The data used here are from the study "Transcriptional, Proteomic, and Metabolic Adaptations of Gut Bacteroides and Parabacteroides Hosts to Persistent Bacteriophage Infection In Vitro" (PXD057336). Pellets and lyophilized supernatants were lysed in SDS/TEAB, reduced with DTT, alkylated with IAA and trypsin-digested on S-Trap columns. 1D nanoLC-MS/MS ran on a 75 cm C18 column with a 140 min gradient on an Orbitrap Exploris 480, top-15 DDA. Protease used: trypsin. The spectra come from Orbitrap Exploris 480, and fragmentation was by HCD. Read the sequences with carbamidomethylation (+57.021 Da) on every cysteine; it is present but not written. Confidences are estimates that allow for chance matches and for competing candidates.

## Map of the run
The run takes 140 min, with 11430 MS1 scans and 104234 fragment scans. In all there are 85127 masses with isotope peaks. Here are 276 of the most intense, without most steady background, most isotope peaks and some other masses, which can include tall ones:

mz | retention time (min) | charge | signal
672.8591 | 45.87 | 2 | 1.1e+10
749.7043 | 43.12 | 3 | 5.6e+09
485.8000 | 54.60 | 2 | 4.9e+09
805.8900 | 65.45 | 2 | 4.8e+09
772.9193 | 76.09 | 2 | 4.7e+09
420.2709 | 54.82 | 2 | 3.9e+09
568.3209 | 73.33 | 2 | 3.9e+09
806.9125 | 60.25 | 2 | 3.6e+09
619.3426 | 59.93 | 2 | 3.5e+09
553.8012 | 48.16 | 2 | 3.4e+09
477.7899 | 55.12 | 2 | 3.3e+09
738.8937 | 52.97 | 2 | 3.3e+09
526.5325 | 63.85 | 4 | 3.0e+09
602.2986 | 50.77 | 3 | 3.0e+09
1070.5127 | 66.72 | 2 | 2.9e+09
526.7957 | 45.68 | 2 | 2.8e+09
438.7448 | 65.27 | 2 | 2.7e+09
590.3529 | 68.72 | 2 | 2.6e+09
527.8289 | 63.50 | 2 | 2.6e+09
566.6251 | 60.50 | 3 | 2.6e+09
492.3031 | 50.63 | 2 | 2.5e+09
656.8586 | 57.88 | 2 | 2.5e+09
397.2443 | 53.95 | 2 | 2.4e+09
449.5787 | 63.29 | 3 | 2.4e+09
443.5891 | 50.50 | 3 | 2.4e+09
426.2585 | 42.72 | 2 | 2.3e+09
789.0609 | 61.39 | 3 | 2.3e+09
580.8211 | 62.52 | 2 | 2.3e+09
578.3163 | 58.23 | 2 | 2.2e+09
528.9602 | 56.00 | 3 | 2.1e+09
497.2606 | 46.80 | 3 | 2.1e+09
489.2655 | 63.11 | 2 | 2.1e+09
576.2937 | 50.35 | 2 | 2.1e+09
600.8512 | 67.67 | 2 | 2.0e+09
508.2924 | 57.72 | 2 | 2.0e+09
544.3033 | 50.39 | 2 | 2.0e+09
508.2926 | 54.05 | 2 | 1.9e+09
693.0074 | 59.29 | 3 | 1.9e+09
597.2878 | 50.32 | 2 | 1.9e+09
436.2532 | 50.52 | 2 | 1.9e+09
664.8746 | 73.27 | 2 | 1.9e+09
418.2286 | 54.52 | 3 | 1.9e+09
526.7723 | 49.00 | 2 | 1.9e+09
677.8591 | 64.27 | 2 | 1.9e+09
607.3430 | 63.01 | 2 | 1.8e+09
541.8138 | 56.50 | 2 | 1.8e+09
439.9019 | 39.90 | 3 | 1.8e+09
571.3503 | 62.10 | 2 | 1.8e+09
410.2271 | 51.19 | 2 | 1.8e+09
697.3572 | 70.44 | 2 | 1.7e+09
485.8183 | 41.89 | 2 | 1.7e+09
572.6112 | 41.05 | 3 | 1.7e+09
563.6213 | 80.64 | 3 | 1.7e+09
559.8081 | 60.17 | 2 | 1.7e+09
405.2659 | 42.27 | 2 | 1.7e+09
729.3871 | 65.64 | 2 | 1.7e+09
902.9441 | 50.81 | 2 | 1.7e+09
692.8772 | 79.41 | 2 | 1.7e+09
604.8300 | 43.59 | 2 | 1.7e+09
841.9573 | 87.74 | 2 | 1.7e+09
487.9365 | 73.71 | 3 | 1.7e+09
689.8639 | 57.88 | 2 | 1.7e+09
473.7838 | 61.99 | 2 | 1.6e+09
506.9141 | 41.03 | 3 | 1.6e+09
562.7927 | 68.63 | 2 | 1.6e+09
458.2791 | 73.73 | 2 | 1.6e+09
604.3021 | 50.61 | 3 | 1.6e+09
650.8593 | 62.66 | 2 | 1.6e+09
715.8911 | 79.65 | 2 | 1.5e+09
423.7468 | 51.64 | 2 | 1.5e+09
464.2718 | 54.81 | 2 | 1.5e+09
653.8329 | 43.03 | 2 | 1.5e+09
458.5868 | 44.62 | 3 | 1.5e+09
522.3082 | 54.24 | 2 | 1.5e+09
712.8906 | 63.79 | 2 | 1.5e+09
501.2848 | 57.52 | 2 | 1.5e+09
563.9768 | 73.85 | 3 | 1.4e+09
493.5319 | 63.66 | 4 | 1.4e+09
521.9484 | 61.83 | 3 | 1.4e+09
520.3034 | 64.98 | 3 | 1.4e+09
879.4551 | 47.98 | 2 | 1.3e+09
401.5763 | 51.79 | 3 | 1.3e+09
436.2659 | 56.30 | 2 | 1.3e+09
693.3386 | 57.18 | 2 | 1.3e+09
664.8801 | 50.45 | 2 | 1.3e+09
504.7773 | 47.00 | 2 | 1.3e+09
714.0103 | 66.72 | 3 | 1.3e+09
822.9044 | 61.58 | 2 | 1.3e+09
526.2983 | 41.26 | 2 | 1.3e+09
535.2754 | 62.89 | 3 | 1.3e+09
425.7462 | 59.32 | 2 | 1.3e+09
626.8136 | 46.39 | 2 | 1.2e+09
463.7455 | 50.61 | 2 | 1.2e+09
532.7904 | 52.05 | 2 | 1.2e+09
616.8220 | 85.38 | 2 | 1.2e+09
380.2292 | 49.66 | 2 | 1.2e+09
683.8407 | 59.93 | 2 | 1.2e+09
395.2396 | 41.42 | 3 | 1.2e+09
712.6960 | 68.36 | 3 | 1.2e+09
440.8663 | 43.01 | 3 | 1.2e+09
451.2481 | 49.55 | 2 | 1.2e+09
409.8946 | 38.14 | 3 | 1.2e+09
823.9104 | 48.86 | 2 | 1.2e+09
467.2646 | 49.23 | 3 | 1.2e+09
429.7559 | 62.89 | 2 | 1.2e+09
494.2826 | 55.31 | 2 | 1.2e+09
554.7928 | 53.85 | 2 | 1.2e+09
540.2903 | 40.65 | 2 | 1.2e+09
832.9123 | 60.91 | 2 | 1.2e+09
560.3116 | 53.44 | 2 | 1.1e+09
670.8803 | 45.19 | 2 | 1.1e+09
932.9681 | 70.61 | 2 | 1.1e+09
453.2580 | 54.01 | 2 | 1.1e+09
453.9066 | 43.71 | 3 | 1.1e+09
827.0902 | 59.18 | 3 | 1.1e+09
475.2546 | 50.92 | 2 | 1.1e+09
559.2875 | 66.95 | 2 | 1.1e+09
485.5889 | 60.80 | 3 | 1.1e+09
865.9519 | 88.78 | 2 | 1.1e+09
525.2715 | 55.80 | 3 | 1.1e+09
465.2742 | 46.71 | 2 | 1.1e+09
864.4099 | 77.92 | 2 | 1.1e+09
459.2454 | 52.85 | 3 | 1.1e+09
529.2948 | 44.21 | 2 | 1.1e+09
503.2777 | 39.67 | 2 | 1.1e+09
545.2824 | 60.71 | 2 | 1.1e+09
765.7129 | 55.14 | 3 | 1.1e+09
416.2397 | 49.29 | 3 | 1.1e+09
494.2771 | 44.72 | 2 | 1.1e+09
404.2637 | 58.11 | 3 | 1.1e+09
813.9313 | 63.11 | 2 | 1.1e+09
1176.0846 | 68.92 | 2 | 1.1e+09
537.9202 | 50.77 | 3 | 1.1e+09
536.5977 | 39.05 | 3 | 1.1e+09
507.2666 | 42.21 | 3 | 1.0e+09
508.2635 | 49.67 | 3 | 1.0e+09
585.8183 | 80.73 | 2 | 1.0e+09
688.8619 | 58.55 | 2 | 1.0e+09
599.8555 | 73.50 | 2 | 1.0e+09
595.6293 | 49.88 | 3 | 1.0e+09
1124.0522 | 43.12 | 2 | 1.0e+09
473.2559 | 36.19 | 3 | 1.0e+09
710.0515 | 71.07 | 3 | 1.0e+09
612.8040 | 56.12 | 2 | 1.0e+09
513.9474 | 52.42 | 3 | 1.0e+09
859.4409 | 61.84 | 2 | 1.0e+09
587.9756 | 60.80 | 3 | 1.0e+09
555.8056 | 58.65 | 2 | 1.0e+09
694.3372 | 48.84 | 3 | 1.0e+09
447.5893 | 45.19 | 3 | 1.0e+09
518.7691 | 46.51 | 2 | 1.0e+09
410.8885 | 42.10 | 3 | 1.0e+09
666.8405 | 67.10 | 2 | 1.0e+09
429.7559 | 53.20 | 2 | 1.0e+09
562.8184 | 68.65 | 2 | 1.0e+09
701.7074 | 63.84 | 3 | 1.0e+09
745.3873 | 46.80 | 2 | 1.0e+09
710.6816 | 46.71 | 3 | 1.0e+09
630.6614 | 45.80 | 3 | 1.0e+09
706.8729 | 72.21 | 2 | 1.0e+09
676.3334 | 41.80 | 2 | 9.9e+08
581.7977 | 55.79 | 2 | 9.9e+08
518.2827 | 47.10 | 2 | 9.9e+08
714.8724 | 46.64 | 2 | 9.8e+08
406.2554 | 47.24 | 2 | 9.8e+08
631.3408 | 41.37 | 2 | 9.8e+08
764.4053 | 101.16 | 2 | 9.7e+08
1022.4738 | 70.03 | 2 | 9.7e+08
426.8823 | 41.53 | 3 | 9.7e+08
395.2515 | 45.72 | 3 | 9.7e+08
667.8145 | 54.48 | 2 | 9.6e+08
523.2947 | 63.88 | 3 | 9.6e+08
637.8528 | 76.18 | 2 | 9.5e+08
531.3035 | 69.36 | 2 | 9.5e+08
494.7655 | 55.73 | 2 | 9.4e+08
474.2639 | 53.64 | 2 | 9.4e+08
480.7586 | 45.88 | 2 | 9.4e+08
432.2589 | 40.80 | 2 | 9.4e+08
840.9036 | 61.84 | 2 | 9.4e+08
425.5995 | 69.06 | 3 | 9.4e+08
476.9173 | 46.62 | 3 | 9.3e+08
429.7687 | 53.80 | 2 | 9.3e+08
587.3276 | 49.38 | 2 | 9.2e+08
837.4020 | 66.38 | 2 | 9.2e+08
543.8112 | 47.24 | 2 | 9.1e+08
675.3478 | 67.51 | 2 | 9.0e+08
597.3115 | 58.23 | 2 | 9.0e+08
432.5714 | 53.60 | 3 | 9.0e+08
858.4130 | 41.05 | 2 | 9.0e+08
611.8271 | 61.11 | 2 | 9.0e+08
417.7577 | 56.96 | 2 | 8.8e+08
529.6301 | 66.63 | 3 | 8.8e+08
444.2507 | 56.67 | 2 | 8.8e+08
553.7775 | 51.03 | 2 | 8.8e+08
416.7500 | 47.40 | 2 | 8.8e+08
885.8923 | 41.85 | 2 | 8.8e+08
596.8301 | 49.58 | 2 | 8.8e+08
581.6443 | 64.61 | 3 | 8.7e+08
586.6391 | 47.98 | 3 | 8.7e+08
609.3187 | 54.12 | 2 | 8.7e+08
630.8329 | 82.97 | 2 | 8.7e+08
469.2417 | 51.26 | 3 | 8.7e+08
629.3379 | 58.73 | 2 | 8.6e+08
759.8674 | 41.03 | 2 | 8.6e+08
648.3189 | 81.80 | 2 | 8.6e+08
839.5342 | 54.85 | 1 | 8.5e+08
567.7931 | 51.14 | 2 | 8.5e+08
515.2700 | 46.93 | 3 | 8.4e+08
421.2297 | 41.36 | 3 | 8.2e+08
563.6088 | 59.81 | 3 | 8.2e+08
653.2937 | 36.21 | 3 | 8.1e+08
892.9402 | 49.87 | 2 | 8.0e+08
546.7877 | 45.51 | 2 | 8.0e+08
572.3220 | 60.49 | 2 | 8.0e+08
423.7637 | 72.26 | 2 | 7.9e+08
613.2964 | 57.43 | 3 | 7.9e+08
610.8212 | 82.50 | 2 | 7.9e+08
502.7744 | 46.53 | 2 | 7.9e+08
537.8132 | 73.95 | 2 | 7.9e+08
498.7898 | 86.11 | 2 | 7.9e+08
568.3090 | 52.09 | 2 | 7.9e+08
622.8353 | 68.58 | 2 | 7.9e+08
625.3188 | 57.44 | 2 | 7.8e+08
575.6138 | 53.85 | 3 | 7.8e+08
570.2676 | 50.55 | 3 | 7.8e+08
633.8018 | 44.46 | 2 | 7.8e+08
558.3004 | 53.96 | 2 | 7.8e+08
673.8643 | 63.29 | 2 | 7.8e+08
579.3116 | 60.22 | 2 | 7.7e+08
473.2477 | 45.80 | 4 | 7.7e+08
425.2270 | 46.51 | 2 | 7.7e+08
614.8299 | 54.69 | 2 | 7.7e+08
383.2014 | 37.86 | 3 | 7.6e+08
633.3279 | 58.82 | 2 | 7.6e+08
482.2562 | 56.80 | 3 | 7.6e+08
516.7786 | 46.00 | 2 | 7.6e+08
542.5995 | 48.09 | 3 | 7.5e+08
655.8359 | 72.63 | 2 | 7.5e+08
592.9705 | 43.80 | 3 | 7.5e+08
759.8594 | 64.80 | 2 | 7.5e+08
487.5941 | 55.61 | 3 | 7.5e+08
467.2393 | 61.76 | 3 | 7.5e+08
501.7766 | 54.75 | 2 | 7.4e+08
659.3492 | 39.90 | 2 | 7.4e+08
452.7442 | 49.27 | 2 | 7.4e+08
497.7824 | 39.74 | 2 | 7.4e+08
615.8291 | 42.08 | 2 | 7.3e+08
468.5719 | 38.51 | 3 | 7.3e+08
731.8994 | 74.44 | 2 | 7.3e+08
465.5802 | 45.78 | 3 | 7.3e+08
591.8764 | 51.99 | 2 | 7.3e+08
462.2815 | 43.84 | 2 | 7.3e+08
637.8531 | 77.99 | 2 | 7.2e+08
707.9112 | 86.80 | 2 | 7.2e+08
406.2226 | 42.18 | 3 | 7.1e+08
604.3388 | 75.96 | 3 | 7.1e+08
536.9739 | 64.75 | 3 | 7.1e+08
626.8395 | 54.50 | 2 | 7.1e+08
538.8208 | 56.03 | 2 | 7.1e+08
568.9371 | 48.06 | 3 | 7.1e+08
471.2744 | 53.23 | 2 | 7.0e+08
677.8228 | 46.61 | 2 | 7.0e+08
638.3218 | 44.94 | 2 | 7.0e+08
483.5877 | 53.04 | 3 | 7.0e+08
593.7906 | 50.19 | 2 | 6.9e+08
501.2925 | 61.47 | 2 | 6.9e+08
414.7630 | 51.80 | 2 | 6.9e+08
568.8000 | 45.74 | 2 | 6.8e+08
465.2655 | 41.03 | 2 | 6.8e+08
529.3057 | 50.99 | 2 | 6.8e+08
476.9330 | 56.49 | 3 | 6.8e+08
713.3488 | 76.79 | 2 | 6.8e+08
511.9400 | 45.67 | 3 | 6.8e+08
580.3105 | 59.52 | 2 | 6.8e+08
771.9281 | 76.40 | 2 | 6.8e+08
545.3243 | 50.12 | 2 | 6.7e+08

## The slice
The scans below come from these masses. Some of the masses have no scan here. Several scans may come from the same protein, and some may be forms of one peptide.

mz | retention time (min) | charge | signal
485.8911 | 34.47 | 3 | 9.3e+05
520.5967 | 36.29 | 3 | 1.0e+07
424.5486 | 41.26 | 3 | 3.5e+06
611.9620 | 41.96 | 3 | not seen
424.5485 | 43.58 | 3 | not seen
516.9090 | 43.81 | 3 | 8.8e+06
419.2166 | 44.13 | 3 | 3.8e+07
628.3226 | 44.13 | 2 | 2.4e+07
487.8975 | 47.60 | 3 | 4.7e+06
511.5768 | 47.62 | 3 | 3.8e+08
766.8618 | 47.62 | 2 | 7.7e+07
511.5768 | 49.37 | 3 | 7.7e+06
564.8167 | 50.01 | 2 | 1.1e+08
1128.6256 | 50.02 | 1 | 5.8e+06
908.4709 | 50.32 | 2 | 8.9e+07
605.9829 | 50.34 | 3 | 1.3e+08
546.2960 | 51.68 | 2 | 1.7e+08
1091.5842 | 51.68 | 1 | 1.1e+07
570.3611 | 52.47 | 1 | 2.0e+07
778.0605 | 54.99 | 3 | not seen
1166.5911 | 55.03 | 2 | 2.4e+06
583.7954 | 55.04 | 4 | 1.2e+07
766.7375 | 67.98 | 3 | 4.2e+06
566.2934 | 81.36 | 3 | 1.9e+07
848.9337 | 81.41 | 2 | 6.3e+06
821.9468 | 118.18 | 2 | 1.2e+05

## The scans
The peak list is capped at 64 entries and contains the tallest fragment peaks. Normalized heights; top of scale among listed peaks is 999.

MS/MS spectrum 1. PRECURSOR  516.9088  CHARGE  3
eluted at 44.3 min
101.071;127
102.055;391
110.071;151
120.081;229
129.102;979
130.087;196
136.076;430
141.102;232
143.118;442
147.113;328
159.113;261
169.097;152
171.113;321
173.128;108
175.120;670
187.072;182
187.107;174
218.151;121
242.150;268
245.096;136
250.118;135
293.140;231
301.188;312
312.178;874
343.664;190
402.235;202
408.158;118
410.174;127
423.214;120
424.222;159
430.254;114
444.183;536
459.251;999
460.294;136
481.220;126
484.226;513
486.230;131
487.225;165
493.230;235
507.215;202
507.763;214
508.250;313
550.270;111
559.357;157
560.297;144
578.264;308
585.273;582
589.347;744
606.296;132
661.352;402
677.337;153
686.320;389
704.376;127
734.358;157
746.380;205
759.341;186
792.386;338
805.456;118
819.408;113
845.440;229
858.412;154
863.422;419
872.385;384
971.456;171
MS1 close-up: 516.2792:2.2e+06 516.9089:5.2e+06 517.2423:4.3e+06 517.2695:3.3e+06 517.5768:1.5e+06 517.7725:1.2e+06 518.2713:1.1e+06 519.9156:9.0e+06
Suggested sequence: APM(ox)YVVGETTGDHR
Match probability: 99%
Not ruled out: -
Fragment assignments: 102.055 is Imm-E, 110.071 is Imm-H, 136.076 is Imm-Y, 141.102 is a2, 169.097 is b2, 175.120 is y1, 293.140 is y5++, 312.178 is y2, 343.664 is y6++, 408.158 is internal-PM(ox)Y, 410.174 is y3-NH3, 484.226 is y4, 486.230 is y9++, 493.230 is y13+++, 550.270 is a5, 578.264 is b5, 585.273 is y5, 606.296 is internal-PM(ox)YVV, 677.337 is b6, 686.320 is y6, 734.358 is b7, 872.385 is y8, 971.456 is y9

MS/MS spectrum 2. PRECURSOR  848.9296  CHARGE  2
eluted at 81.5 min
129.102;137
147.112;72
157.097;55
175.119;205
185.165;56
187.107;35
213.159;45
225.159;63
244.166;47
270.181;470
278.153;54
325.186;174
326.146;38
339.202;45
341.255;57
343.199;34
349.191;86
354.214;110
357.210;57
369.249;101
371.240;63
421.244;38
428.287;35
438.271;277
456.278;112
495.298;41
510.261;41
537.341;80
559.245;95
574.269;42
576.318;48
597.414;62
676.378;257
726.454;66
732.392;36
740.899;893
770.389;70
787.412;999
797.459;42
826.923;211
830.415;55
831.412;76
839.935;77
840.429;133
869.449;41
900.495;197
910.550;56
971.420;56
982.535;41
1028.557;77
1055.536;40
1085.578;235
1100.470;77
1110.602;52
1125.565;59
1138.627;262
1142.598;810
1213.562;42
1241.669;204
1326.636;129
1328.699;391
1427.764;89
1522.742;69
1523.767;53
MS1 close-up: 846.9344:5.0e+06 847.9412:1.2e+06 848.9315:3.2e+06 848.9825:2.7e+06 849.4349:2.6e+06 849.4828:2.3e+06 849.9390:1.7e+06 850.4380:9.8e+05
Suggested sequence: TDEGRPWEEILPVR
Match probability: 90%
Not ruled out: -
Fragment assignments: 175.119 is y1, 354.214 is y3-NH3, 371.240 is y3, 559.245 is b5, 597.414 is y5, 676.378 is y11++, 726.454 is y6, 732.392 is y12-NH3++, 740.899 is y12++, 839.935 is precursor-H2O++, 840.429 is precursor-NH3++, 971.420 is b8, 1100.470 is b9, 1138.627 is y9, 1213.562 is b10, 1326.636 is b11, 1522.742 is b13

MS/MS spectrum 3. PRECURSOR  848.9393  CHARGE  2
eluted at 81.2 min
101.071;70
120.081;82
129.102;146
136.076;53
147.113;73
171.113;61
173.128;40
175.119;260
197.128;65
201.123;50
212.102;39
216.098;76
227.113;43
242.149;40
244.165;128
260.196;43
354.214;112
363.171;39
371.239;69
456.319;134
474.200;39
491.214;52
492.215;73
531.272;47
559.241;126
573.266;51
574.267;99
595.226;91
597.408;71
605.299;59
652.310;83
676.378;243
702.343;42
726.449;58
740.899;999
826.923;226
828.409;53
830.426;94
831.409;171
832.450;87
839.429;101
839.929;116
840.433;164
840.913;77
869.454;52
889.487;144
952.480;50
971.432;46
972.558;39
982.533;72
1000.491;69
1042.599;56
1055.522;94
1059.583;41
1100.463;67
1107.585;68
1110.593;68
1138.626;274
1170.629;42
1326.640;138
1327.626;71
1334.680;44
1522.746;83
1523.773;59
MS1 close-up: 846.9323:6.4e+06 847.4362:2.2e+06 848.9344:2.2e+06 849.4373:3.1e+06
Same precursor as scan 2 and at about the same time. Recurring here: that scan's b13, y1, y3, y5, y6, y9, y11++ and y12++.
Suggested sequence: TDEGRPWEEILPVR
Match probability: 99%
Not ruled out: -
Fragment assignments: 175.119 is y1, 197.128 is internal-PV, 354.214 is y3-NH3, 371.239 is y3, 559.241 is b5, 597.408 is y5, 676.378 is y11++, 726.449 is y6, 740.899 is y12++, 839.929 is precursor-H2O++, 840.433 is precursor-H2O++ isotope, 971.432 is b8, 1100.463 is b9, 1138.626 is y9, 1326.640 is b11, 1522.746 is b13

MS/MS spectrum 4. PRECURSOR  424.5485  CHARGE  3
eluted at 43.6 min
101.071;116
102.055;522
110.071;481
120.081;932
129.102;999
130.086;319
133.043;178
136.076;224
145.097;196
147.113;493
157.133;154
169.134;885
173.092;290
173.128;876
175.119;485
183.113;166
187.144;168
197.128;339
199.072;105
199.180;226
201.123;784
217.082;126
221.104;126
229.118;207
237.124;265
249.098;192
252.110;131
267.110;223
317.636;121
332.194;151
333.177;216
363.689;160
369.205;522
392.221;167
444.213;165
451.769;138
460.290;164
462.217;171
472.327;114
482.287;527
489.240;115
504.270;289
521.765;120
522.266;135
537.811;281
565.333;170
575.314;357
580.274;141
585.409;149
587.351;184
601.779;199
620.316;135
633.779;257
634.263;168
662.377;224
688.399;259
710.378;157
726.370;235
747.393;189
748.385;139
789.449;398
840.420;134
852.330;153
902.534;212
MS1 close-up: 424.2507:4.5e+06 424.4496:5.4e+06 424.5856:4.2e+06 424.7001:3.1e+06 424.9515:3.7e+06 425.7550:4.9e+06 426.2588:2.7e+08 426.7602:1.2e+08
Suggested sequence: TYM(ox)IDKTVER
Match probability: 90%
Not ruled out: -
Fragment assignments: 102.055 is Imm-E, 136.076 is Imm-Y, 175.119 is y1, 237.124 is a2, 504.270 is y4, 747.393 is y6

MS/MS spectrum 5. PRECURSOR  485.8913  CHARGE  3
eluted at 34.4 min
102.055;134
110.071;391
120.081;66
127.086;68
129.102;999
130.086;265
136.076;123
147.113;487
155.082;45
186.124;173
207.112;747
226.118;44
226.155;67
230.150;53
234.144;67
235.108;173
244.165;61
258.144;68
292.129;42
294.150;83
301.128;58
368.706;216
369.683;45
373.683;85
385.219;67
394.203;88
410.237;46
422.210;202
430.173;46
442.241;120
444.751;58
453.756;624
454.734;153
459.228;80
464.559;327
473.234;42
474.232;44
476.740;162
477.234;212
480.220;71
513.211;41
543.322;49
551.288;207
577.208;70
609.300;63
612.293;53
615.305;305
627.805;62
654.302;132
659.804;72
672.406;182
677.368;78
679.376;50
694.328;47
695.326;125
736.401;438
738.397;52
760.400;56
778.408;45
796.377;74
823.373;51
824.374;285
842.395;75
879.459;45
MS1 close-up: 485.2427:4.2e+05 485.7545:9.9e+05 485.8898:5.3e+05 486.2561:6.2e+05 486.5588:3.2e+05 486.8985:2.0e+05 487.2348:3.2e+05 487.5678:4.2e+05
Suggested sequence: HYEM(ox)PKYEQSK
Match probability: 99%
Not ruled out: -
Fragment assignments: 102.055 is Imm-E, 110.071 is Imm-H, 129.102 is y1-H2O, 130.086 is y1-NH3, 136.076 is Imm-Y, 147.113 is y1, 234.144 is y2, 301.128 is b2, 430.173 is b3, 464.559 is precursor-CH4SO+++, 473.234 is y4-H2O, 480.220 is precursor-NH3+++, 513.211 is b4-CH4SO, 577.208 is b4, 627.805 is y10-CH4SO++, 654.302 is y5, 659.804 is y10++, 879.459 is y7

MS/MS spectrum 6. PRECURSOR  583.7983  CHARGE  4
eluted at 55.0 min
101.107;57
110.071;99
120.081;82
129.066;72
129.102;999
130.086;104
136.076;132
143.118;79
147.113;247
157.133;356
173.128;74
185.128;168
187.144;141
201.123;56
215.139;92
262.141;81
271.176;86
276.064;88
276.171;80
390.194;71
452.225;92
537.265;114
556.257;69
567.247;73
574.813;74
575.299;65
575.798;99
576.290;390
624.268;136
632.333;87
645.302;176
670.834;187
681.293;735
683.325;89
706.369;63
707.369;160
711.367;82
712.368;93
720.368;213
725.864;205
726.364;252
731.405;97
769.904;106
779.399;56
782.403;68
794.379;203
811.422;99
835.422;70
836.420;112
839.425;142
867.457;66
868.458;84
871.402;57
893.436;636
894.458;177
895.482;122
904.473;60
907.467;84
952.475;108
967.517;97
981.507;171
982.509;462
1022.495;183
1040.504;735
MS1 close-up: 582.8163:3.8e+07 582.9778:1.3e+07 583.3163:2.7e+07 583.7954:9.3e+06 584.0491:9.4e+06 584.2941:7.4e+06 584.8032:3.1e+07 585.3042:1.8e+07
Suggested sequence: DCLKGAPEAGNKVVVIGGDNYR
Match probability: 90%
Not ruled out: -
Fragment assignments: 101.107 is Imm-K, 136.076 is Imm-Y, 276.064 is b2, 452.225 is y3, 556.257 is b5-H2O, 567.247 is y4, 624.268 is y5, 645.302 is b6, 670.834 is b13++, 681.293 is y6, 711.367 is b14-H2O++, 720.368 is b14++, 769.904 is b15++, 794.379 is y7, 871.402 is b8

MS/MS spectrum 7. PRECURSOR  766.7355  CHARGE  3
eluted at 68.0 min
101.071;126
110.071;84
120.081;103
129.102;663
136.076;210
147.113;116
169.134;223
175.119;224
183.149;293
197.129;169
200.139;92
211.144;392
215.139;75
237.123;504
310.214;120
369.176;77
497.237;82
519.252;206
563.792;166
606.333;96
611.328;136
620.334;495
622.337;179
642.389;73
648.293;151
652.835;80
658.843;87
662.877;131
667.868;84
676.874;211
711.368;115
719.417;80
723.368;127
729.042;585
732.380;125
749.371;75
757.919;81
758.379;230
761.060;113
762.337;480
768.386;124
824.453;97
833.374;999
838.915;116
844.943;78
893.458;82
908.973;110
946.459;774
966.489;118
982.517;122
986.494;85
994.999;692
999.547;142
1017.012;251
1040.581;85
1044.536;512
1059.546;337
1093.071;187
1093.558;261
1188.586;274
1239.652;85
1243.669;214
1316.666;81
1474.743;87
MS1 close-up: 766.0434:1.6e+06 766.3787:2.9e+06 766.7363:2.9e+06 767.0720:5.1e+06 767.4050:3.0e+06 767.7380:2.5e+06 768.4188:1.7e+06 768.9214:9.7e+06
Suggested sequence: LPVGDQTLSAKEIIANESQER
Match probability: 99%
Not ruled out: -
Fragment assignments: 101.071 is Imm-Q, 169.134 is internal-PV-CO, 175.119 is y1, 183.149 is a2, 197.129 is internal-PV, 200.139 is internal-AK, 211.144 is b2, 215.139 is internal-TL, 310.214 is b3, 369.176 is internal-PVGD, 497.237 is internal-PVGDQ, 519.252 is y4, 611.328 is b12-H2O++, 620.334 is b12++, 648.293 is y5, 658.843 is y11++, 667.868 is b13-H2O++, 676.874 is b13++, 711.368 is b7, 729.042 is y20+++, 761.060 is precursor-NH3+++, 762.337 is y6, 824.453 is b8, 833.374 is y7, 844.943 is y15++, 908.973 is y16++, 946.459 is y8, 966.489 is y17++, 982.517 is b10, 986.494 is y18-NH3++, 994.999 is y18++, 1044.536 is y19++, 1059.546 is y9, 1188.586 is y10, 1239.652 is b12, 1316.666 is y11, 1474.743 is y13

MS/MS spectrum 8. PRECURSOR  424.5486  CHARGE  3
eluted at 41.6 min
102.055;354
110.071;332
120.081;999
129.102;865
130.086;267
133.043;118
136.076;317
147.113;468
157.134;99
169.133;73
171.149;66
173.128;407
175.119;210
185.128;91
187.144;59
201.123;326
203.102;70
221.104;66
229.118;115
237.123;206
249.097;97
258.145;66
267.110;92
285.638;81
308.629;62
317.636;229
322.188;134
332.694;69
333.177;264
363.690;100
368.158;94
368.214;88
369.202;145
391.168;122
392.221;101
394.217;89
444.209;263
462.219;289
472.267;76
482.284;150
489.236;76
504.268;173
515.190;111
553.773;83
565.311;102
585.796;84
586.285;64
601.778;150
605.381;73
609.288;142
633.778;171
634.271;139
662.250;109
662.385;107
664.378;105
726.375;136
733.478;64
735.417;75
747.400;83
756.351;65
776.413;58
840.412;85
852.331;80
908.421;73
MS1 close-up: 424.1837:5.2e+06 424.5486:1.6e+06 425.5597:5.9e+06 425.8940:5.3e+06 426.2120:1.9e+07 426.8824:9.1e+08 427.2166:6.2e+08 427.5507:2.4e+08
The same precursor as scan 4, but 2 min earlier. The peaks in common include that scan's y1, y4 and y6.
Suggested sequence: TYM(ox)IDKTVER
Match probability: 90%
Not ruled out: -
Fragment assignments: 102.055 is Imm-E, 136.076 is Imm-Y, 175.119 is y1, 237.123 is a2, 504.268 is y4, 585.796 is y9++, 747.400 is y6
Probable co-eluting peptide: TEHM(ox)FFEGEK (3+, m/z 424.18): 147.113 is y1, 333.177 is y3, 368.158 is b3, 462.219 is y4, 515.190 is b4, 609.288 is y5, 756.351 is y6

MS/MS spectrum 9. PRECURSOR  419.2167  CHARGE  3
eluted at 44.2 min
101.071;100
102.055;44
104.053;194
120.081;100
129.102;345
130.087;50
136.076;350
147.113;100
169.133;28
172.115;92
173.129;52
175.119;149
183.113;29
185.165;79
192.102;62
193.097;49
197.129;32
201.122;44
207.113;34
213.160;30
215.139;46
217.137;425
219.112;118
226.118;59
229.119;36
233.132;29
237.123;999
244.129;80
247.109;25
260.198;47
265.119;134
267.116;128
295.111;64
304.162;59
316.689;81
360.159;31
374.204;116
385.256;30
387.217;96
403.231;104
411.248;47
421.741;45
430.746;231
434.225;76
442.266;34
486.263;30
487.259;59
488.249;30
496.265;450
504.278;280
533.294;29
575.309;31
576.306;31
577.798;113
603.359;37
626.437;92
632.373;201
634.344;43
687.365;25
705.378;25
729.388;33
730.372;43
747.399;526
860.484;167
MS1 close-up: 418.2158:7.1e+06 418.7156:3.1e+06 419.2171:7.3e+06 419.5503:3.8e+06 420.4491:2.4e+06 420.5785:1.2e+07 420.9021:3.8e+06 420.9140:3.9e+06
Compared with scan 4, the neutral mass is about 16.00 Da lighter. The peaks in common include that scan's y1, y4 and y6.
Suggested sequence: TYMIDKTVER
Match probability: 99%
Not ruled out: -
Fragment assignments: 102.055 is Imm-E, 104.053 is Imm-M, 136.076 is Imm-Y, 173.129 is internal-TV-CO, 175.119 is y1, 183.113 is internal-TV-H2O, 201.122 is internal-TV, 229.119 is internal-ID, 237.123 is a2, 244.129 is y4-NH3++, 247.109 is b2-H2O, 265.119 is b2, 267.116 is internal-YM-CO, 295.111 is internal-YM, 304.162 is y2, 316.689 is y5++, 360.159 is internal-MID, 374.204 is y6++, 403.231 is y3, 421.741 is y7-H2O++, 430.746 is y7++, 486.263 is y4-H2O, 496.265 is y8++, 504.278 is y4, 577.798 is y9++, 632.373 is y5, 729.388 is y6-H2O, 730.372 is y6-NH3, 747.399 is y6, 860.484 is y7

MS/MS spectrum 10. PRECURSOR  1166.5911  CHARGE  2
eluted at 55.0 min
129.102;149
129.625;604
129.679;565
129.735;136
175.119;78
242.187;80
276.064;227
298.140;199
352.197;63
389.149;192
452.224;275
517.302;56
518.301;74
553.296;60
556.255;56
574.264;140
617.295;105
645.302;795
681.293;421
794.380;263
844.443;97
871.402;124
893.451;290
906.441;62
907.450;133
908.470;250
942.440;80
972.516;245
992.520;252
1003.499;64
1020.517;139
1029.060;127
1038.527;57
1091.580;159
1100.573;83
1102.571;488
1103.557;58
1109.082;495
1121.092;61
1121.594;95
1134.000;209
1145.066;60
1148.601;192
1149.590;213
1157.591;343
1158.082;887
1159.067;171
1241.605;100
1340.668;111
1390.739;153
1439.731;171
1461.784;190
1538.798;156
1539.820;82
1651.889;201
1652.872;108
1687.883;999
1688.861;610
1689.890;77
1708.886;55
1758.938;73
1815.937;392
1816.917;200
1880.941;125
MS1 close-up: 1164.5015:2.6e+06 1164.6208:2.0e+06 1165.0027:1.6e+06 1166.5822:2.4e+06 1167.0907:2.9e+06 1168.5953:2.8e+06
The same neutral mass as scan 6, at another charge and at about the same time. Shared peaks include that scan's b2, b6, b8, y3, y6 and y7.
Suggested sequence: DCLKGAPEAGNKVVVIGGDNYR
Match probability: 99%
Not ruled out: -
Fragment assignments: 175.119 is y1, 242.187 is internal-LK, 276.064 is b2, 298.140 is internal-APE, 389.149 is b3, 452.224 is y3, 556.255 is b5-H2O, 574.264 is b5, 645.302 is b6, 681.293 is y6, 794.380 is y7, 844.443 is y16++, 871.402 is b8, 893.451 is y8, 908.470 is y18++, 942.440 is b9, 972.516 is y19++, 992.520 is y9, 1029.060 is y20++, 1091.580 is y10, 1100.573 is y21-NH3++, 1109.082 is y21++, 1157.591 is precursor-H2O++, 1158.082 is precursor-NH3++, 1241.605 is b12, 1340.668 is b13, 1390.739 is y13, 1439.731 is b14, 1461.784 is y14, 1538.798 is b15, 1651.889 is b16, 1687.883 is y16, 1708.886 is b17, 1758.938 is y17, 1815.937 is y18, 1880.941 is b19

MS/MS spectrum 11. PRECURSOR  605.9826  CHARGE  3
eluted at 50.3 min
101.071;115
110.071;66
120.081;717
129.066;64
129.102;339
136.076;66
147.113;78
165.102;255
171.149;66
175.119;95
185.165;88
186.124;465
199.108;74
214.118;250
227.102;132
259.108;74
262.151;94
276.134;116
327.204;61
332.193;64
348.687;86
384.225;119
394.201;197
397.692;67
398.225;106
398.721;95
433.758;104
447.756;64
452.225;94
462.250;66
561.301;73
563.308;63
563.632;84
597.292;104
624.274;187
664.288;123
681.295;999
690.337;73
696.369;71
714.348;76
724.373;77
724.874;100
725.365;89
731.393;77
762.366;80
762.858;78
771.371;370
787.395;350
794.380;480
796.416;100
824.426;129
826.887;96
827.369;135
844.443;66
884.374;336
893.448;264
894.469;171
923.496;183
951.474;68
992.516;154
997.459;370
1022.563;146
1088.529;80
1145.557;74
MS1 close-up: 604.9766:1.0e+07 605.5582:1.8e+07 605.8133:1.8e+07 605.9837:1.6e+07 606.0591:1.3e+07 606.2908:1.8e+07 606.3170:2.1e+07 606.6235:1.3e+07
Relative to scan 6, the neutral mass is about 516.24 Da lighter. Shared peaks include that scan's y3, y5, y6 and y7. Shifted by that mass, divided by the ion's charge: that scan's b6 to 129.066 (b2 here), b14++ to 462.250 (b10++ here).
Suggested sequence: GAPEAGNKVVVIGGDNYR
Match probability: 99%
Not ruled out: -
Fragment assignments: 101.071 is a2, 129.066 is b2, 136.076 is Imm-Y, 175.119 is y1, 397.692 is y7++, 452.225 is y3, 462.250 is b10++, 624.274 is y5, 681.295 is y6, 725.365 is b8, 731.393 is y14++, 787.395 is y15-NH3++, 794.380 is y7, 824.426 is b9, 844.443 is y16++, 893.448 is y8, 923.496 is b10, 992.516 is y9, 1022.563 is b11
Probable co-eluting peptide: NVLGYTDADSR (2+, m/z 605.79): 214.118 is b2, 262.151 is y2, 327.204 is b3, 384.225 is b4, 664.288 is y6, 884.374 is y8, 997.459 is y9

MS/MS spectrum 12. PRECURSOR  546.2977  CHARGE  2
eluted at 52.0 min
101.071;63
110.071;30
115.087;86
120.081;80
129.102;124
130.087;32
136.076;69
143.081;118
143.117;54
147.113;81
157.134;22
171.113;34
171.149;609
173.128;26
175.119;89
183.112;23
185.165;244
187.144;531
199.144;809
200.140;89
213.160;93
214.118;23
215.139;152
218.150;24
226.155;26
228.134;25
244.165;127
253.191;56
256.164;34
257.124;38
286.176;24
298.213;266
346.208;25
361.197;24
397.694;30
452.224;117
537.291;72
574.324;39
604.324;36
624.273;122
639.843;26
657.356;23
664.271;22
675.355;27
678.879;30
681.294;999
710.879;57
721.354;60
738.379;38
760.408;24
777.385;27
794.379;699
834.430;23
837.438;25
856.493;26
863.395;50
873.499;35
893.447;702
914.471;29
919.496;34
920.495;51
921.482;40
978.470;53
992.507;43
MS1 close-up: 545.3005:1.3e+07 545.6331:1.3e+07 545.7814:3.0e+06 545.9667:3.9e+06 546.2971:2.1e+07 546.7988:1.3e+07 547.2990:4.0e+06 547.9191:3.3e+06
Compared with scan 11, this peptide measures about 724.35 Da lighter. Shared peaks include that scan's y1, y3, y5, y6, y7, y7++, y8 and y9. Moved by the same mass: scan 11's b10 to 199.144 (b2 here), b11 to 298.213 (b3 here).
Suggested sequence: VVVIGGDNYR
Match probability: 99%
Not ruled out: -
Fragment assignments: 136.076 is Imm-Y, 143.117 is internal-IG-CO, 171.113 is internal-IG, 171.149 is a2, 175.119 is y1, 185.165 is internal-VI-CO, 199.144 is b2, 213.160 is internal-VI, 228.134 is internal-IGG, 298.213 is b3, 397.694 is y7++, 452.224 is y3, 537.291 is precursor-H2O++, 624.273 is y5, 664.271 is y6-NH3, 681.294 is y6, 794.379 is y7, 893.447 is y8, 992.507 is y9

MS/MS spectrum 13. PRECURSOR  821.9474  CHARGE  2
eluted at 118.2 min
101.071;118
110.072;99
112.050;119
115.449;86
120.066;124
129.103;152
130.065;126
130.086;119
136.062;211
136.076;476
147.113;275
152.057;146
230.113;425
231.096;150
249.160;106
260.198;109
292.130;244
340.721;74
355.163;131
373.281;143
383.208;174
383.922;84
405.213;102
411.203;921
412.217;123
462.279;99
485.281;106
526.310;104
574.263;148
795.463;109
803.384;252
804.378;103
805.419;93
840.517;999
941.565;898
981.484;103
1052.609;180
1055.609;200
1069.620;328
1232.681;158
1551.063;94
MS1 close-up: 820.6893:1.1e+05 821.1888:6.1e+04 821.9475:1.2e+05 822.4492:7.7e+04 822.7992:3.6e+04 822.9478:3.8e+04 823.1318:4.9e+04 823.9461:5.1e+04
Suggested sequence: (pyro)-QWLYQTPEQILIK
Match probability: 99%
Not ruled out: -
Fragment assignments: 101.071 is Imm-Q, 129.103 is y1-H2O, 130.086 is y1-NH3, 136.076 is Imm-Y, 147.113 is y1, 230.113 is internal-QT, 260.198 is y2, 292.130 is internal-YQ, 355.163 is internal-PEQ, 373.281 is y3, 383.208 is a3, 405.213 is internal-LYQ, 411.203 is b3, 462.279 is y8-H2O++, 526.310 is y9-H2O++, 574.263 is b4, 803.384 is b6, 840.517 is y7, 941.565 is y8, 1052.609 is y9-NH3, 1069.620 is y9, 1232.681 is y10

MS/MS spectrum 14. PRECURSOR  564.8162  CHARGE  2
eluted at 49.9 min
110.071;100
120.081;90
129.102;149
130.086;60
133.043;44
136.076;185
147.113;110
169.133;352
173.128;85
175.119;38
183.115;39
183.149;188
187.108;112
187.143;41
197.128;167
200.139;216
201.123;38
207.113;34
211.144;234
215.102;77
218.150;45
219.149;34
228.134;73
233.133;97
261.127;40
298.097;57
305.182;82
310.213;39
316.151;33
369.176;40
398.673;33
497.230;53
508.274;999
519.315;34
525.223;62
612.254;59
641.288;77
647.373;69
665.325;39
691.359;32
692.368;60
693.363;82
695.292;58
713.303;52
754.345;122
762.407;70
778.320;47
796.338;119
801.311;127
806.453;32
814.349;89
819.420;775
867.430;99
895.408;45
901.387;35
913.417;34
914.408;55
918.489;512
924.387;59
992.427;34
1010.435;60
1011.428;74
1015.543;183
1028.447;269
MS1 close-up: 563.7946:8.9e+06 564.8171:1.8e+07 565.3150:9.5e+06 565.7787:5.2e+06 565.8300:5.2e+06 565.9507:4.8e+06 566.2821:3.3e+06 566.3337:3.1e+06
Relative to scan 7, the neutral mass is about 1169.57 Da lighter. Recurring here: that scan's b2 and b3. Moved by the same mass: that scan's y13 to 305.182 (y3 here).
Suggested sequence: LPVGDQTLSAK
Match probability: 99%
Not ruled out: -
Fragment assignments: 129.102 is y1-H2O, 130.086 is y1-NH3, 147.113 is y1, 169.133 is internal-PV-CO, 183.149 is a2, 197.128 is internal-PV, 200.139 is y2-H2O, 201.123 is y2-NH3, 211.144 is b2, 218.150 is y2, 305.182 is y3, 310.213 is b3, 369.176 is internal-PVGD, 508.274 is y10++, 519.315 is y5, 647.373 is y6, 693.363 is b7-H2O, 819.420 is y8, 918.489 is y9, 1015.543 is y10

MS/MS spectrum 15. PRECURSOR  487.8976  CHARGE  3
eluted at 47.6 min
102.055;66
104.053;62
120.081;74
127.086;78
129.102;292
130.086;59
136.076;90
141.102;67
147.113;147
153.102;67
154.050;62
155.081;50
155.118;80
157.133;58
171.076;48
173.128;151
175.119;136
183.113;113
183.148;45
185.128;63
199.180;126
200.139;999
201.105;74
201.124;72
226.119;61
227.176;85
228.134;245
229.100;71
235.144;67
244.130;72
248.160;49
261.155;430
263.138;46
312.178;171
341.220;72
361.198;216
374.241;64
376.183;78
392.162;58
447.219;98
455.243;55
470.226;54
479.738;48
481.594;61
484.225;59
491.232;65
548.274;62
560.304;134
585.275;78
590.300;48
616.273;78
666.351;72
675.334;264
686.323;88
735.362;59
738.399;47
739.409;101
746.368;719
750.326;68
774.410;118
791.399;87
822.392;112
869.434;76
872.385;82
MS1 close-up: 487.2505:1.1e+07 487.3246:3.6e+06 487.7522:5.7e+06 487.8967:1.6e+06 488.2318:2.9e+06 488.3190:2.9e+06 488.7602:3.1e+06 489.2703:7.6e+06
Compared with scan 1, this peptide measures about 87.03 Da lighter. Recurring here: scan 1's y1, y2, y4, y5, y6 and y8. Shifted by that mass: that scan's b5 to 491.232 (b4 here), b6 to 590.300 (b5 here).
Suggested sequence: PMYVVGETTGDHR
Match probability: 90%
Not ruled out: -
Fragment assignments: 102.055 is Imm-E, 104.053 is Imm-M, 136.076 is Imm-Y, 175.119 is y1, 201.105 is a2, 229.100 is b2, 312.178 is y2, 392.162 is b3, 484.225 is y4, 491.232 is b4, 585.275 is y5, 590.300 is b5, 686.323 is y6, 872.385 is y8

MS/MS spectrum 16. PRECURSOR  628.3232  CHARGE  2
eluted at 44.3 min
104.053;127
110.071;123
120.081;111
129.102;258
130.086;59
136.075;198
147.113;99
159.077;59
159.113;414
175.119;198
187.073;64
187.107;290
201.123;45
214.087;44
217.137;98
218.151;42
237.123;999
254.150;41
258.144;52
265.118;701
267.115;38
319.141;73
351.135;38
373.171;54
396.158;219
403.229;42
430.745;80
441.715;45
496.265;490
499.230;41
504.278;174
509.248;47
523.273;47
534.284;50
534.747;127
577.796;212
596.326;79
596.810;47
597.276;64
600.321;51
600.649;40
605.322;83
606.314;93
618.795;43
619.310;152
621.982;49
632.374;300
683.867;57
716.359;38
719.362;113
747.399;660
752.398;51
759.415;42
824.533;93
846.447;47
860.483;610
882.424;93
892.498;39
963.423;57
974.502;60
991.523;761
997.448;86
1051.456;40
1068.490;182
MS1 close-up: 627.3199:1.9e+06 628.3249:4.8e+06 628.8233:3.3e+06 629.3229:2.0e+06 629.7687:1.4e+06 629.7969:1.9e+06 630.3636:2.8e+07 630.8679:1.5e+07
Same neutral mass as scan 9, at another charge and at about the same time. Recurring here: that scan's y3, y4, y5, y6, y7, y7++, y8++ and y9++.
Suggested sequence: TYMIDKTVER
Match probability: 99%
Not ruled out: -
Fragment assignments: 104.053 is Imm-M, 136.075 is Imm-Y, 175.119 is y1, 201.123 is internal-TV, 237.123 is a2, 265.118 is b2, 396.158 is b3, 403.229 is y3, 430.745 is y7++, 496.265 is y8++, 504.278 is y4, 577.796 is y9++, 619.310 is precursor-H2O++, 632.374 is y5, 747.399 is y6, 860.483 is y7, 974.502 is y8-NH3, 991.523 is y8

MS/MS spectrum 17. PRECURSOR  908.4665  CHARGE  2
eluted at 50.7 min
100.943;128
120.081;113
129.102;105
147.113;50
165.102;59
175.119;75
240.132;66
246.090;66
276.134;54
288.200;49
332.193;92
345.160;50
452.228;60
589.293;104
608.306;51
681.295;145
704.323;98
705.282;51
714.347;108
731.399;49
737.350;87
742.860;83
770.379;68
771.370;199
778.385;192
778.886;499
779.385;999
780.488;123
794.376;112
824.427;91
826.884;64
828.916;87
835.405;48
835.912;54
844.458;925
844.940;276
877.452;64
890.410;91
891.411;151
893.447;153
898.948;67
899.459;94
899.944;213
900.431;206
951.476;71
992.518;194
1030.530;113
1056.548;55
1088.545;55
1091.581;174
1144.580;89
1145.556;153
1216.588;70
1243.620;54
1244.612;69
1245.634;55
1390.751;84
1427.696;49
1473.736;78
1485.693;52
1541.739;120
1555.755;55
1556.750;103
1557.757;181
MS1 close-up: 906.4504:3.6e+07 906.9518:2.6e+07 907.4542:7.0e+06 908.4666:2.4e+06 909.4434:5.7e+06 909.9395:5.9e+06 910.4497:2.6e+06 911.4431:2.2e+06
The same neutral mass as scan 11, at another charge and at about the same time. Shared peaks include that scan's y1, y3, y6, y7, y8, y9, y14++ and y16++.
Suggested sequence: GAPEAGNKVVVIGGDNYR
Match probability: 90%
Not ruled out: -
Fragment assignments: 175.119 is y1, 452.228 is y3, 681.295 is y6, 731.399 is y14++, 794.376 is y7, 824.427 is b9, 835.912 is y16-NH3++, 844.458 is y16++, 893.447 is y8, 899.459 is precursor-H2O++, 899.944 is precursor-NH3++, 992.518 is y9, 1091.581 is y10, 1390.751 is y13
Probable co-eluting peptide: NMVSEINPDKNSLGSRG (2+, m/z 909.44): 246.090 is b2, 345.160 is b3, 1030.530 is y10, 1144.580 is y11, 1473.736 is y14

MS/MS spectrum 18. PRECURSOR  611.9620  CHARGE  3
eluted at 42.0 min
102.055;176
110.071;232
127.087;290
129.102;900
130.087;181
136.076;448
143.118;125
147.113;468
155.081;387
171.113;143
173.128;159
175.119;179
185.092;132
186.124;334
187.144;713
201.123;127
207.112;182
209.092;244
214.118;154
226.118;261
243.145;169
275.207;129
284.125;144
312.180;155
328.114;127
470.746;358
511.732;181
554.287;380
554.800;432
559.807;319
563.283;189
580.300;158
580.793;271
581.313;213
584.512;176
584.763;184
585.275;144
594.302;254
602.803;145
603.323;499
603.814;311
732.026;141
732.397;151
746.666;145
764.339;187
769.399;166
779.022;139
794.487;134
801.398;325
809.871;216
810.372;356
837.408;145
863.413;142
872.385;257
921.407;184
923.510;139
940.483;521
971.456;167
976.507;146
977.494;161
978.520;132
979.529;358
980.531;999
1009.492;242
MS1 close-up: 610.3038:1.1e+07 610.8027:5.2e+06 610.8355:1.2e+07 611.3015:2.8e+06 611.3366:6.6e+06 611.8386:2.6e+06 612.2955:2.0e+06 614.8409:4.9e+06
Against scan 1, the neutral mass is about 285.16 Da heavier. Shared peaks include scan 1's y1, y2, y5, y8 and y9. Moved by the same mass: scan 1's b5 to 863.413 (b7 here).
Suggested sequence: ERAPM(ox)YVVGETTGDHR
Match probability: 90%
Not ruled out: -
Fragment assignments: 102.055 is a1, 110.071 is Imm-H, 136.076 is Imm-Y, 175.119 is y1, 312.180 is y2, 585.275 is y5, 764.339 is b6, 863.413 is b7, 872.385 is y8, 971.456 is y9

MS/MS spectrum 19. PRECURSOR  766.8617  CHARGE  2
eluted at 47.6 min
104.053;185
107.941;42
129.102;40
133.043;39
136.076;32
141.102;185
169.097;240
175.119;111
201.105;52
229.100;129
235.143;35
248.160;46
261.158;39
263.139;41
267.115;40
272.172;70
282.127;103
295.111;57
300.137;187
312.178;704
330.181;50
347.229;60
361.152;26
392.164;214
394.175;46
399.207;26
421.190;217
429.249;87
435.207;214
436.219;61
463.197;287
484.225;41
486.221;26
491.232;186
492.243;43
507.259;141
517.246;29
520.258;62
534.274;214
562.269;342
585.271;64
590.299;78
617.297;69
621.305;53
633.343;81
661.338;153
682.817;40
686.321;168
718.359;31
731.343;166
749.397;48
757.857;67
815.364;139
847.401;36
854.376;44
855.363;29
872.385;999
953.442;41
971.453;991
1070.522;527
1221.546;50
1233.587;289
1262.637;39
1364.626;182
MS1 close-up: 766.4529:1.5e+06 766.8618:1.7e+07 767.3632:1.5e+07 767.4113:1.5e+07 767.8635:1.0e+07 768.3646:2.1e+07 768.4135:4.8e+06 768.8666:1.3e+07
Against scan 1, this peptide measures about 16.00 Da lighter. The peaks in common include that scan's b2, y1, y2, y4, y5, y6, y8 and y9. Shifted by that mass: that scan's b5 to 562.269, b6 to 661.338, b7 to 718.359.
Suggested sequence: APMYVVGETTGDHR
Match probability: 99%
Not ruled out: -
Fragment assignments: 104.053 is Imm-M, 136.076 is Imm-Y, 141.102 is a2, 169.097 is b2, 175.119 is y1, 201.105 is internal-PM-CO, 229.100 is internal-PM, 235.143 is internal-YV-CO, 263.139 is internal-YV, 267.115 is internal-MY-CO, 282.127 is b3-H2O, 295.111 is internal-MY, 300.137 is b3, 312.178 is y2, 392.164 is internal-PMY, 435.207 is a4, 463.197 is b4, 484.225 is y4, 491.232 is internal-PMYV, 534.274 is a5, 562.269 is b5, 585.271 is y5, 590.299 is internal-PMYVV, 617.297 is y11++, 633.343 is a6, 661.338 is b6, 682.817 is y12++, 686.321 is y6, 718.359 is b7, 731.343 is y13++, 757.857 is precursor-H2O++, 815.364 is y7, 847.401 is b8, 854.376 is y8-H2O, 855.363 is y8-NH3, 872.385 is y8, 953.442 is y9-H2O, 971.453 is y9, 1070.522 is y10, 1221.546 is b12, 1233.587 is y11, 1364.626 is y12

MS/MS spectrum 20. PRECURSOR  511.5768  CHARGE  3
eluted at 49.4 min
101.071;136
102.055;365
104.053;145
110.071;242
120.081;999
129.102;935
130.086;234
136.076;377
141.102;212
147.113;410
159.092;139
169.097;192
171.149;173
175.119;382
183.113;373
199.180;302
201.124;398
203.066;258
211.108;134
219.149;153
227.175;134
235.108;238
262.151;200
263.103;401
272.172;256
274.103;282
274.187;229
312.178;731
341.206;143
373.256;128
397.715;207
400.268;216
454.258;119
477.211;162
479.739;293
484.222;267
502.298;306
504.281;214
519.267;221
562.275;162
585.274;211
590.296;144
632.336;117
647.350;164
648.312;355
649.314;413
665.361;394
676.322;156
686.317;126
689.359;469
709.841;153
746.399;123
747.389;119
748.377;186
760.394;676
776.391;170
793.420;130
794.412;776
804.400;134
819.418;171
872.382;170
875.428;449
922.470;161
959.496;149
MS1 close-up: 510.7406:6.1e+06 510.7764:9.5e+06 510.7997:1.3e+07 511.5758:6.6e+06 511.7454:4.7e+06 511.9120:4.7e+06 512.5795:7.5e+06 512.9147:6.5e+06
Same neutral mass as scan 19, at another charge, but 2 min later. Recurring here: that scan's b2, b5, y1, y2, y4, y5, y6 and y8.
Suggested sequence: APMYVVGETTGDHR
Match probability: 99%
Not ruled out: -
Fragment assignments: 102.055 is Imm-E, 104.053 is Imm-M, 110.071 is Imm-H, 136.076 is Imm-Y, 141.102 is a2, 169.097 is b2, 175.119 is y1, 312.178 is y2, 484.222 is y4, 562.275 is b5, 585.274 is y5, 686.317 is y6, 872.382 is y8
Probable co-eluting peptide: FDAGQLESR (2+, m/z 511.75): 262.151 is y2, 263.103 is b2, 504.281 is y4, 632.336 is y5, 689.359 is y6, 760.394 is y7, 875.428 is y8

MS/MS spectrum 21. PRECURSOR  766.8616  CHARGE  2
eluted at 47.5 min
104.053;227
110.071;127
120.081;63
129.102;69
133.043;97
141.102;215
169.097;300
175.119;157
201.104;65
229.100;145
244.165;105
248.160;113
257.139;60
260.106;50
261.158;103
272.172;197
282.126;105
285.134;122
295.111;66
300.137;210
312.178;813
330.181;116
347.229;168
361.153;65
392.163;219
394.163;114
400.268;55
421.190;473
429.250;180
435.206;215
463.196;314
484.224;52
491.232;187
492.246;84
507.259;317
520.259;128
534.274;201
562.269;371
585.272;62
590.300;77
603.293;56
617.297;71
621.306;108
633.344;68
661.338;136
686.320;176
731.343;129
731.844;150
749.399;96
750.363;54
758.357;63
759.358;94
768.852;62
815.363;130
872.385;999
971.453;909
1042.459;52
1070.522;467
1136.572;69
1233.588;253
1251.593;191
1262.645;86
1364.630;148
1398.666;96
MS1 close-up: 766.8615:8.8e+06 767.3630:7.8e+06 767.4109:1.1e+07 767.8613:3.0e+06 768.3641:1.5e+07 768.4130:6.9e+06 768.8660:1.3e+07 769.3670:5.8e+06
The same neutral mass as scan 20, in a different charge state, but 2 min earlier. The peaks in common include that scan's b2, b5, y1, y2, y4, y5, y6 and y8.
Suggested sequence: APMYVVGETTGDHR
Match probability: 99%
Not ruled out: -
Fragment assignments: 104.053 is Imm-M, 110.071 is Imm-H, 141.102 is a2, 169.097 is b2, 175.119 is y1, 201.104 is internal-PM-CO, 229.100 is internal-PM, 282.126 is b3-H2O, 295.111 is internal-MY, 300.137 is b3, 312.178 is y2, 392.163 is internal-PMY, 435.206 is a4, 463.196 is b4, 484.224 is y4, 491.232 is internal-PMYV, 534.274 is a5, 562.269 is b5, 585.272 is y5, 590.300 is internal-PMYVV, 617.297 is y11++, 633.344 is a6, 661.338 is b6, 686.320 is y6, 731.343 is y13++, 731.844 is y13++ isotope, 815.363 is y7, 872.385 is y8, 971.453 is y9, 1070.522 is y10, 1233.588 is y11, 1364.630 is y12

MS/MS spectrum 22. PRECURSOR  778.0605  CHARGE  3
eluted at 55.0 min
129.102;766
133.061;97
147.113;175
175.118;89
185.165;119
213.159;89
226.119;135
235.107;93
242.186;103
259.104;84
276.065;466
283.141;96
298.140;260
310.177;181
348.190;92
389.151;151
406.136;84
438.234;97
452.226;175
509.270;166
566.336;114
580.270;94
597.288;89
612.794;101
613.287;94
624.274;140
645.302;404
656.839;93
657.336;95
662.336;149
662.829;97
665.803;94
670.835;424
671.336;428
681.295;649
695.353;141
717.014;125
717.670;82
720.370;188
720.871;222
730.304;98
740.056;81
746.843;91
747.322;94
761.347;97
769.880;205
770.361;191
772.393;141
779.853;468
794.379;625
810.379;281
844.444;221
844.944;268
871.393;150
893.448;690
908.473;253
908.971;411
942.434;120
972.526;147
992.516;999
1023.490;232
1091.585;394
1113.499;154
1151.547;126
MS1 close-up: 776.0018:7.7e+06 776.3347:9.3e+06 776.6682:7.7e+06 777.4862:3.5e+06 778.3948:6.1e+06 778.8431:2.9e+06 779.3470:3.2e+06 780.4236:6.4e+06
The same neutral mass as scan 6, in a different charge state and at about the same time. Recurring here: scan 6's b6, b8, b13++, b14++, y3, y5, y6 and y7.
Suggested sequence: DCLKGAPEAGNKVVVIGGDNYR
Match probability: 99%
Not ruled out: -
Fragment assignments: 175.118 is y1, 185.165 is internal-VI-CO, 213.159 is internal-VI, 226.119 is internal-GAP, 242.186 is internal-LK, 276.065 is b2, 298.140 is internal-APE, 389.151 is b3, 452.226 is y3, 612.794 is b12-NH3++, 624.274 is y5, 645.302 is b6, 670.835 is b13++, 671.336 is b13++ isotope, 681.295 is y6, 720.370 is b14++, 720.871 is b14++ isotope, 772.393 is precursor-NH3+++, 794.379 is y7, 844.444 is y16++, 844.944 is y16++ isotope, 871.393 is b8, 893.448 is y8, 908.473 is y18++, 908.971 is y18++ isotope, 942.434 is b9, 972.526 is y19++, 992.516 is y9, 1091.585 is y10, 1113.499 is b11
Probable co-eluting peptide: SGNM(ox)QNVDWAQYK (2+, m/z 778.84): 147.113 is y1, 259.104 is b3, 310.177 is y2, 406.136 is b4, 438.234 is y3, 509.270 is y4, 695.353 is y5, 810.379 is y6, 1023.490 is y8, 1151.547 is y9

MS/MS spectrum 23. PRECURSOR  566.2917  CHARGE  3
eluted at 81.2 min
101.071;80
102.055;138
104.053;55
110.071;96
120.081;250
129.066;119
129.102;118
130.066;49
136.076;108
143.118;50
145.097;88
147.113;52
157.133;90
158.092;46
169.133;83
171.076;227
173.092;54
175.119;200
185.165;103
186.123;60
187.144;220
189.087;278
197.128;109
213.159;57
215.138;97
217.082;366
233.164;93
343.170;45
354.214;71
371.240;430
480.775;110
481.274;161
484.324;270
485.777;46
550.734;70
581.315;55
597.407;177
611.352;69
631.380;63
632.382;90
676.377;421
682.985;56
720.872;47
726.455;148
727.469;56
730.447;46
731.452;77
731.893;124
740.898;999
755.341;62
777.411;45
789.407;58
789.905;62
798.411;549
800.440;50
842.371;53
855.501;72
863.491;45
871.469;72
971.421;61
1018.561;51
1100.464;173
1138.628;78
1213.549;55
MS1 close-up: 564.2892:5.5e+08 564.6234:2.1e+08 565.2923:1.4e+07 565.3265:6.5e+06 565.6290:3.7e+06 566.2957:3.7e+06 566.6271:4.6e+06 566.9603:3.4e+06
The same neutral mass as scan 2, at another charge and at about the same time. Shared peaks include that scan's b10, y1, y3, y5, y6, y9, y11++ and y12++.
Suggested sequence: TDEGRPWEEILPVR
Match probability: 99%
Not ruled out: -
Fragment assignments: 102.055 is Imm-E, 158.092 is y1-NH3, 169.133 is internal-PV-CO, 175.119 is y1, 186.123 is y3++, 189.087 is a2, 197.128 is internal-PV, 217.082 is b2, 343.170 is internal-EGR, 354.214 is y3-NH3, 371.240 is y3, 484.324 is y4, 550.734 is b9++, 597.407 is y5, 676.377 is y11++, 726.455 is y6, 731.893 is y12-H2O++, 740.898 is y12++, 789.407 is y13-H2O++, 789.905 is y13-NH3++, 798.411 is y13++, 842.371 is b7, 971.421 is b8, 1100.464 is b9, 1138.628 is y9, 1213.549 is b10

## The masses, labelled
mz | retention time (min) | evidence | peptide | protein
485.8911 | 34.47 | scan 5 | HYEM(ox)PKYEQSK | purL
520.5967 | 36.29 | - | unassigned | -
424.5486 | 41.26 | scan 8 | TYM(ox)IDKTVER | purL
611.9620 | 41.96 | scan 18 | ERAPM(ox)YVVGETTGDHR | purL
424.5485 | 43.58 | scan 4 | TYM(ox)IDKTVER | purL
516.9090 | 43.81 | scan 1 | APM(ox)YVVGETTGDHR | purL
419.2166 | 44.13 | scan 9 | TYMIDKTVER | purL
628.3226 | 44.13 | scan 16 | TYMIDKTVER | purL
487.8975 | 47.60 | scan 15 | PMYVVGETTGDHR | purL
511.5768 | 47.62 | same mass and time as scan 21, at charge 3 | APMYVVGETTGDHR | purL
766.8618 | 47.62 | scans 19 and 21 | APMYVVGETTGDHR | purL
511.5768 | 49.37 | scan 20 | APMYVVGETTGDHR | purL
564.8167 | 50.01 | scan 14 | LPVGDQTLSAK | purL
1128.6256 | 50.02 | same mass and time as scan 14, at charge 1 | LPVGDQTLSAK | purL
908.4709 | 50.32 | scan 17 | GAPEAGNKVVVIGGDNYR | purL
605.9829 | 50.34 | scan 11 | GAPEAGNKVVVIGGDNYR | purL
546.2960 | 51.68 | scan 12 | VVVIGGDNYR | purL
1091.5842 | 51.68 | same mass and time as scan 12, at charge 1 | VVVIGGDNYR | purL
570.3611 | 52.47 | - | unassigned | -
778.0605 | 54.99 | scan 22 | DCLKGAPEAGNKVVVIGGDNYR | purL
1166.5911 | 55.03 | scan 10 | DCLKGAPEAGNKVVVIGGDNYR | purL
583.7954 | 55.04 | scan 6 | DCLKGAPEAGNKVVVIGGDNYR | purL
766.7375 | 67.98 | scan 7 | LPVGDQTLSAKEIIANESQER | purL
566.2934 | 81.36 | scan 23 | TDEGRPWEEILPVR | purL
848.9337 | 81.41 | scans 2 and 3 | TDEGRPWEEILPVR | purL
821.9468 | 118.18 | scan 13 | (pyro)-QWLYQTPEQILIK | purL

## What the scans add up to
- Scans 1, 2, 3, 4, 5, 6, 7, 8, 9, 10, 11, 12, 13, 14, 15, 16, 17, 18, 19, 20, 21, 22 and 23: 12 peptides of Phosphoribosylformylglycinamidine synthase (purL, A0AAQ0RRG0, Bacteroides intestinalis). These scans cover residues 295-321, 373-394, 476-496, 516-531 and 557-577 of its 1234 residues.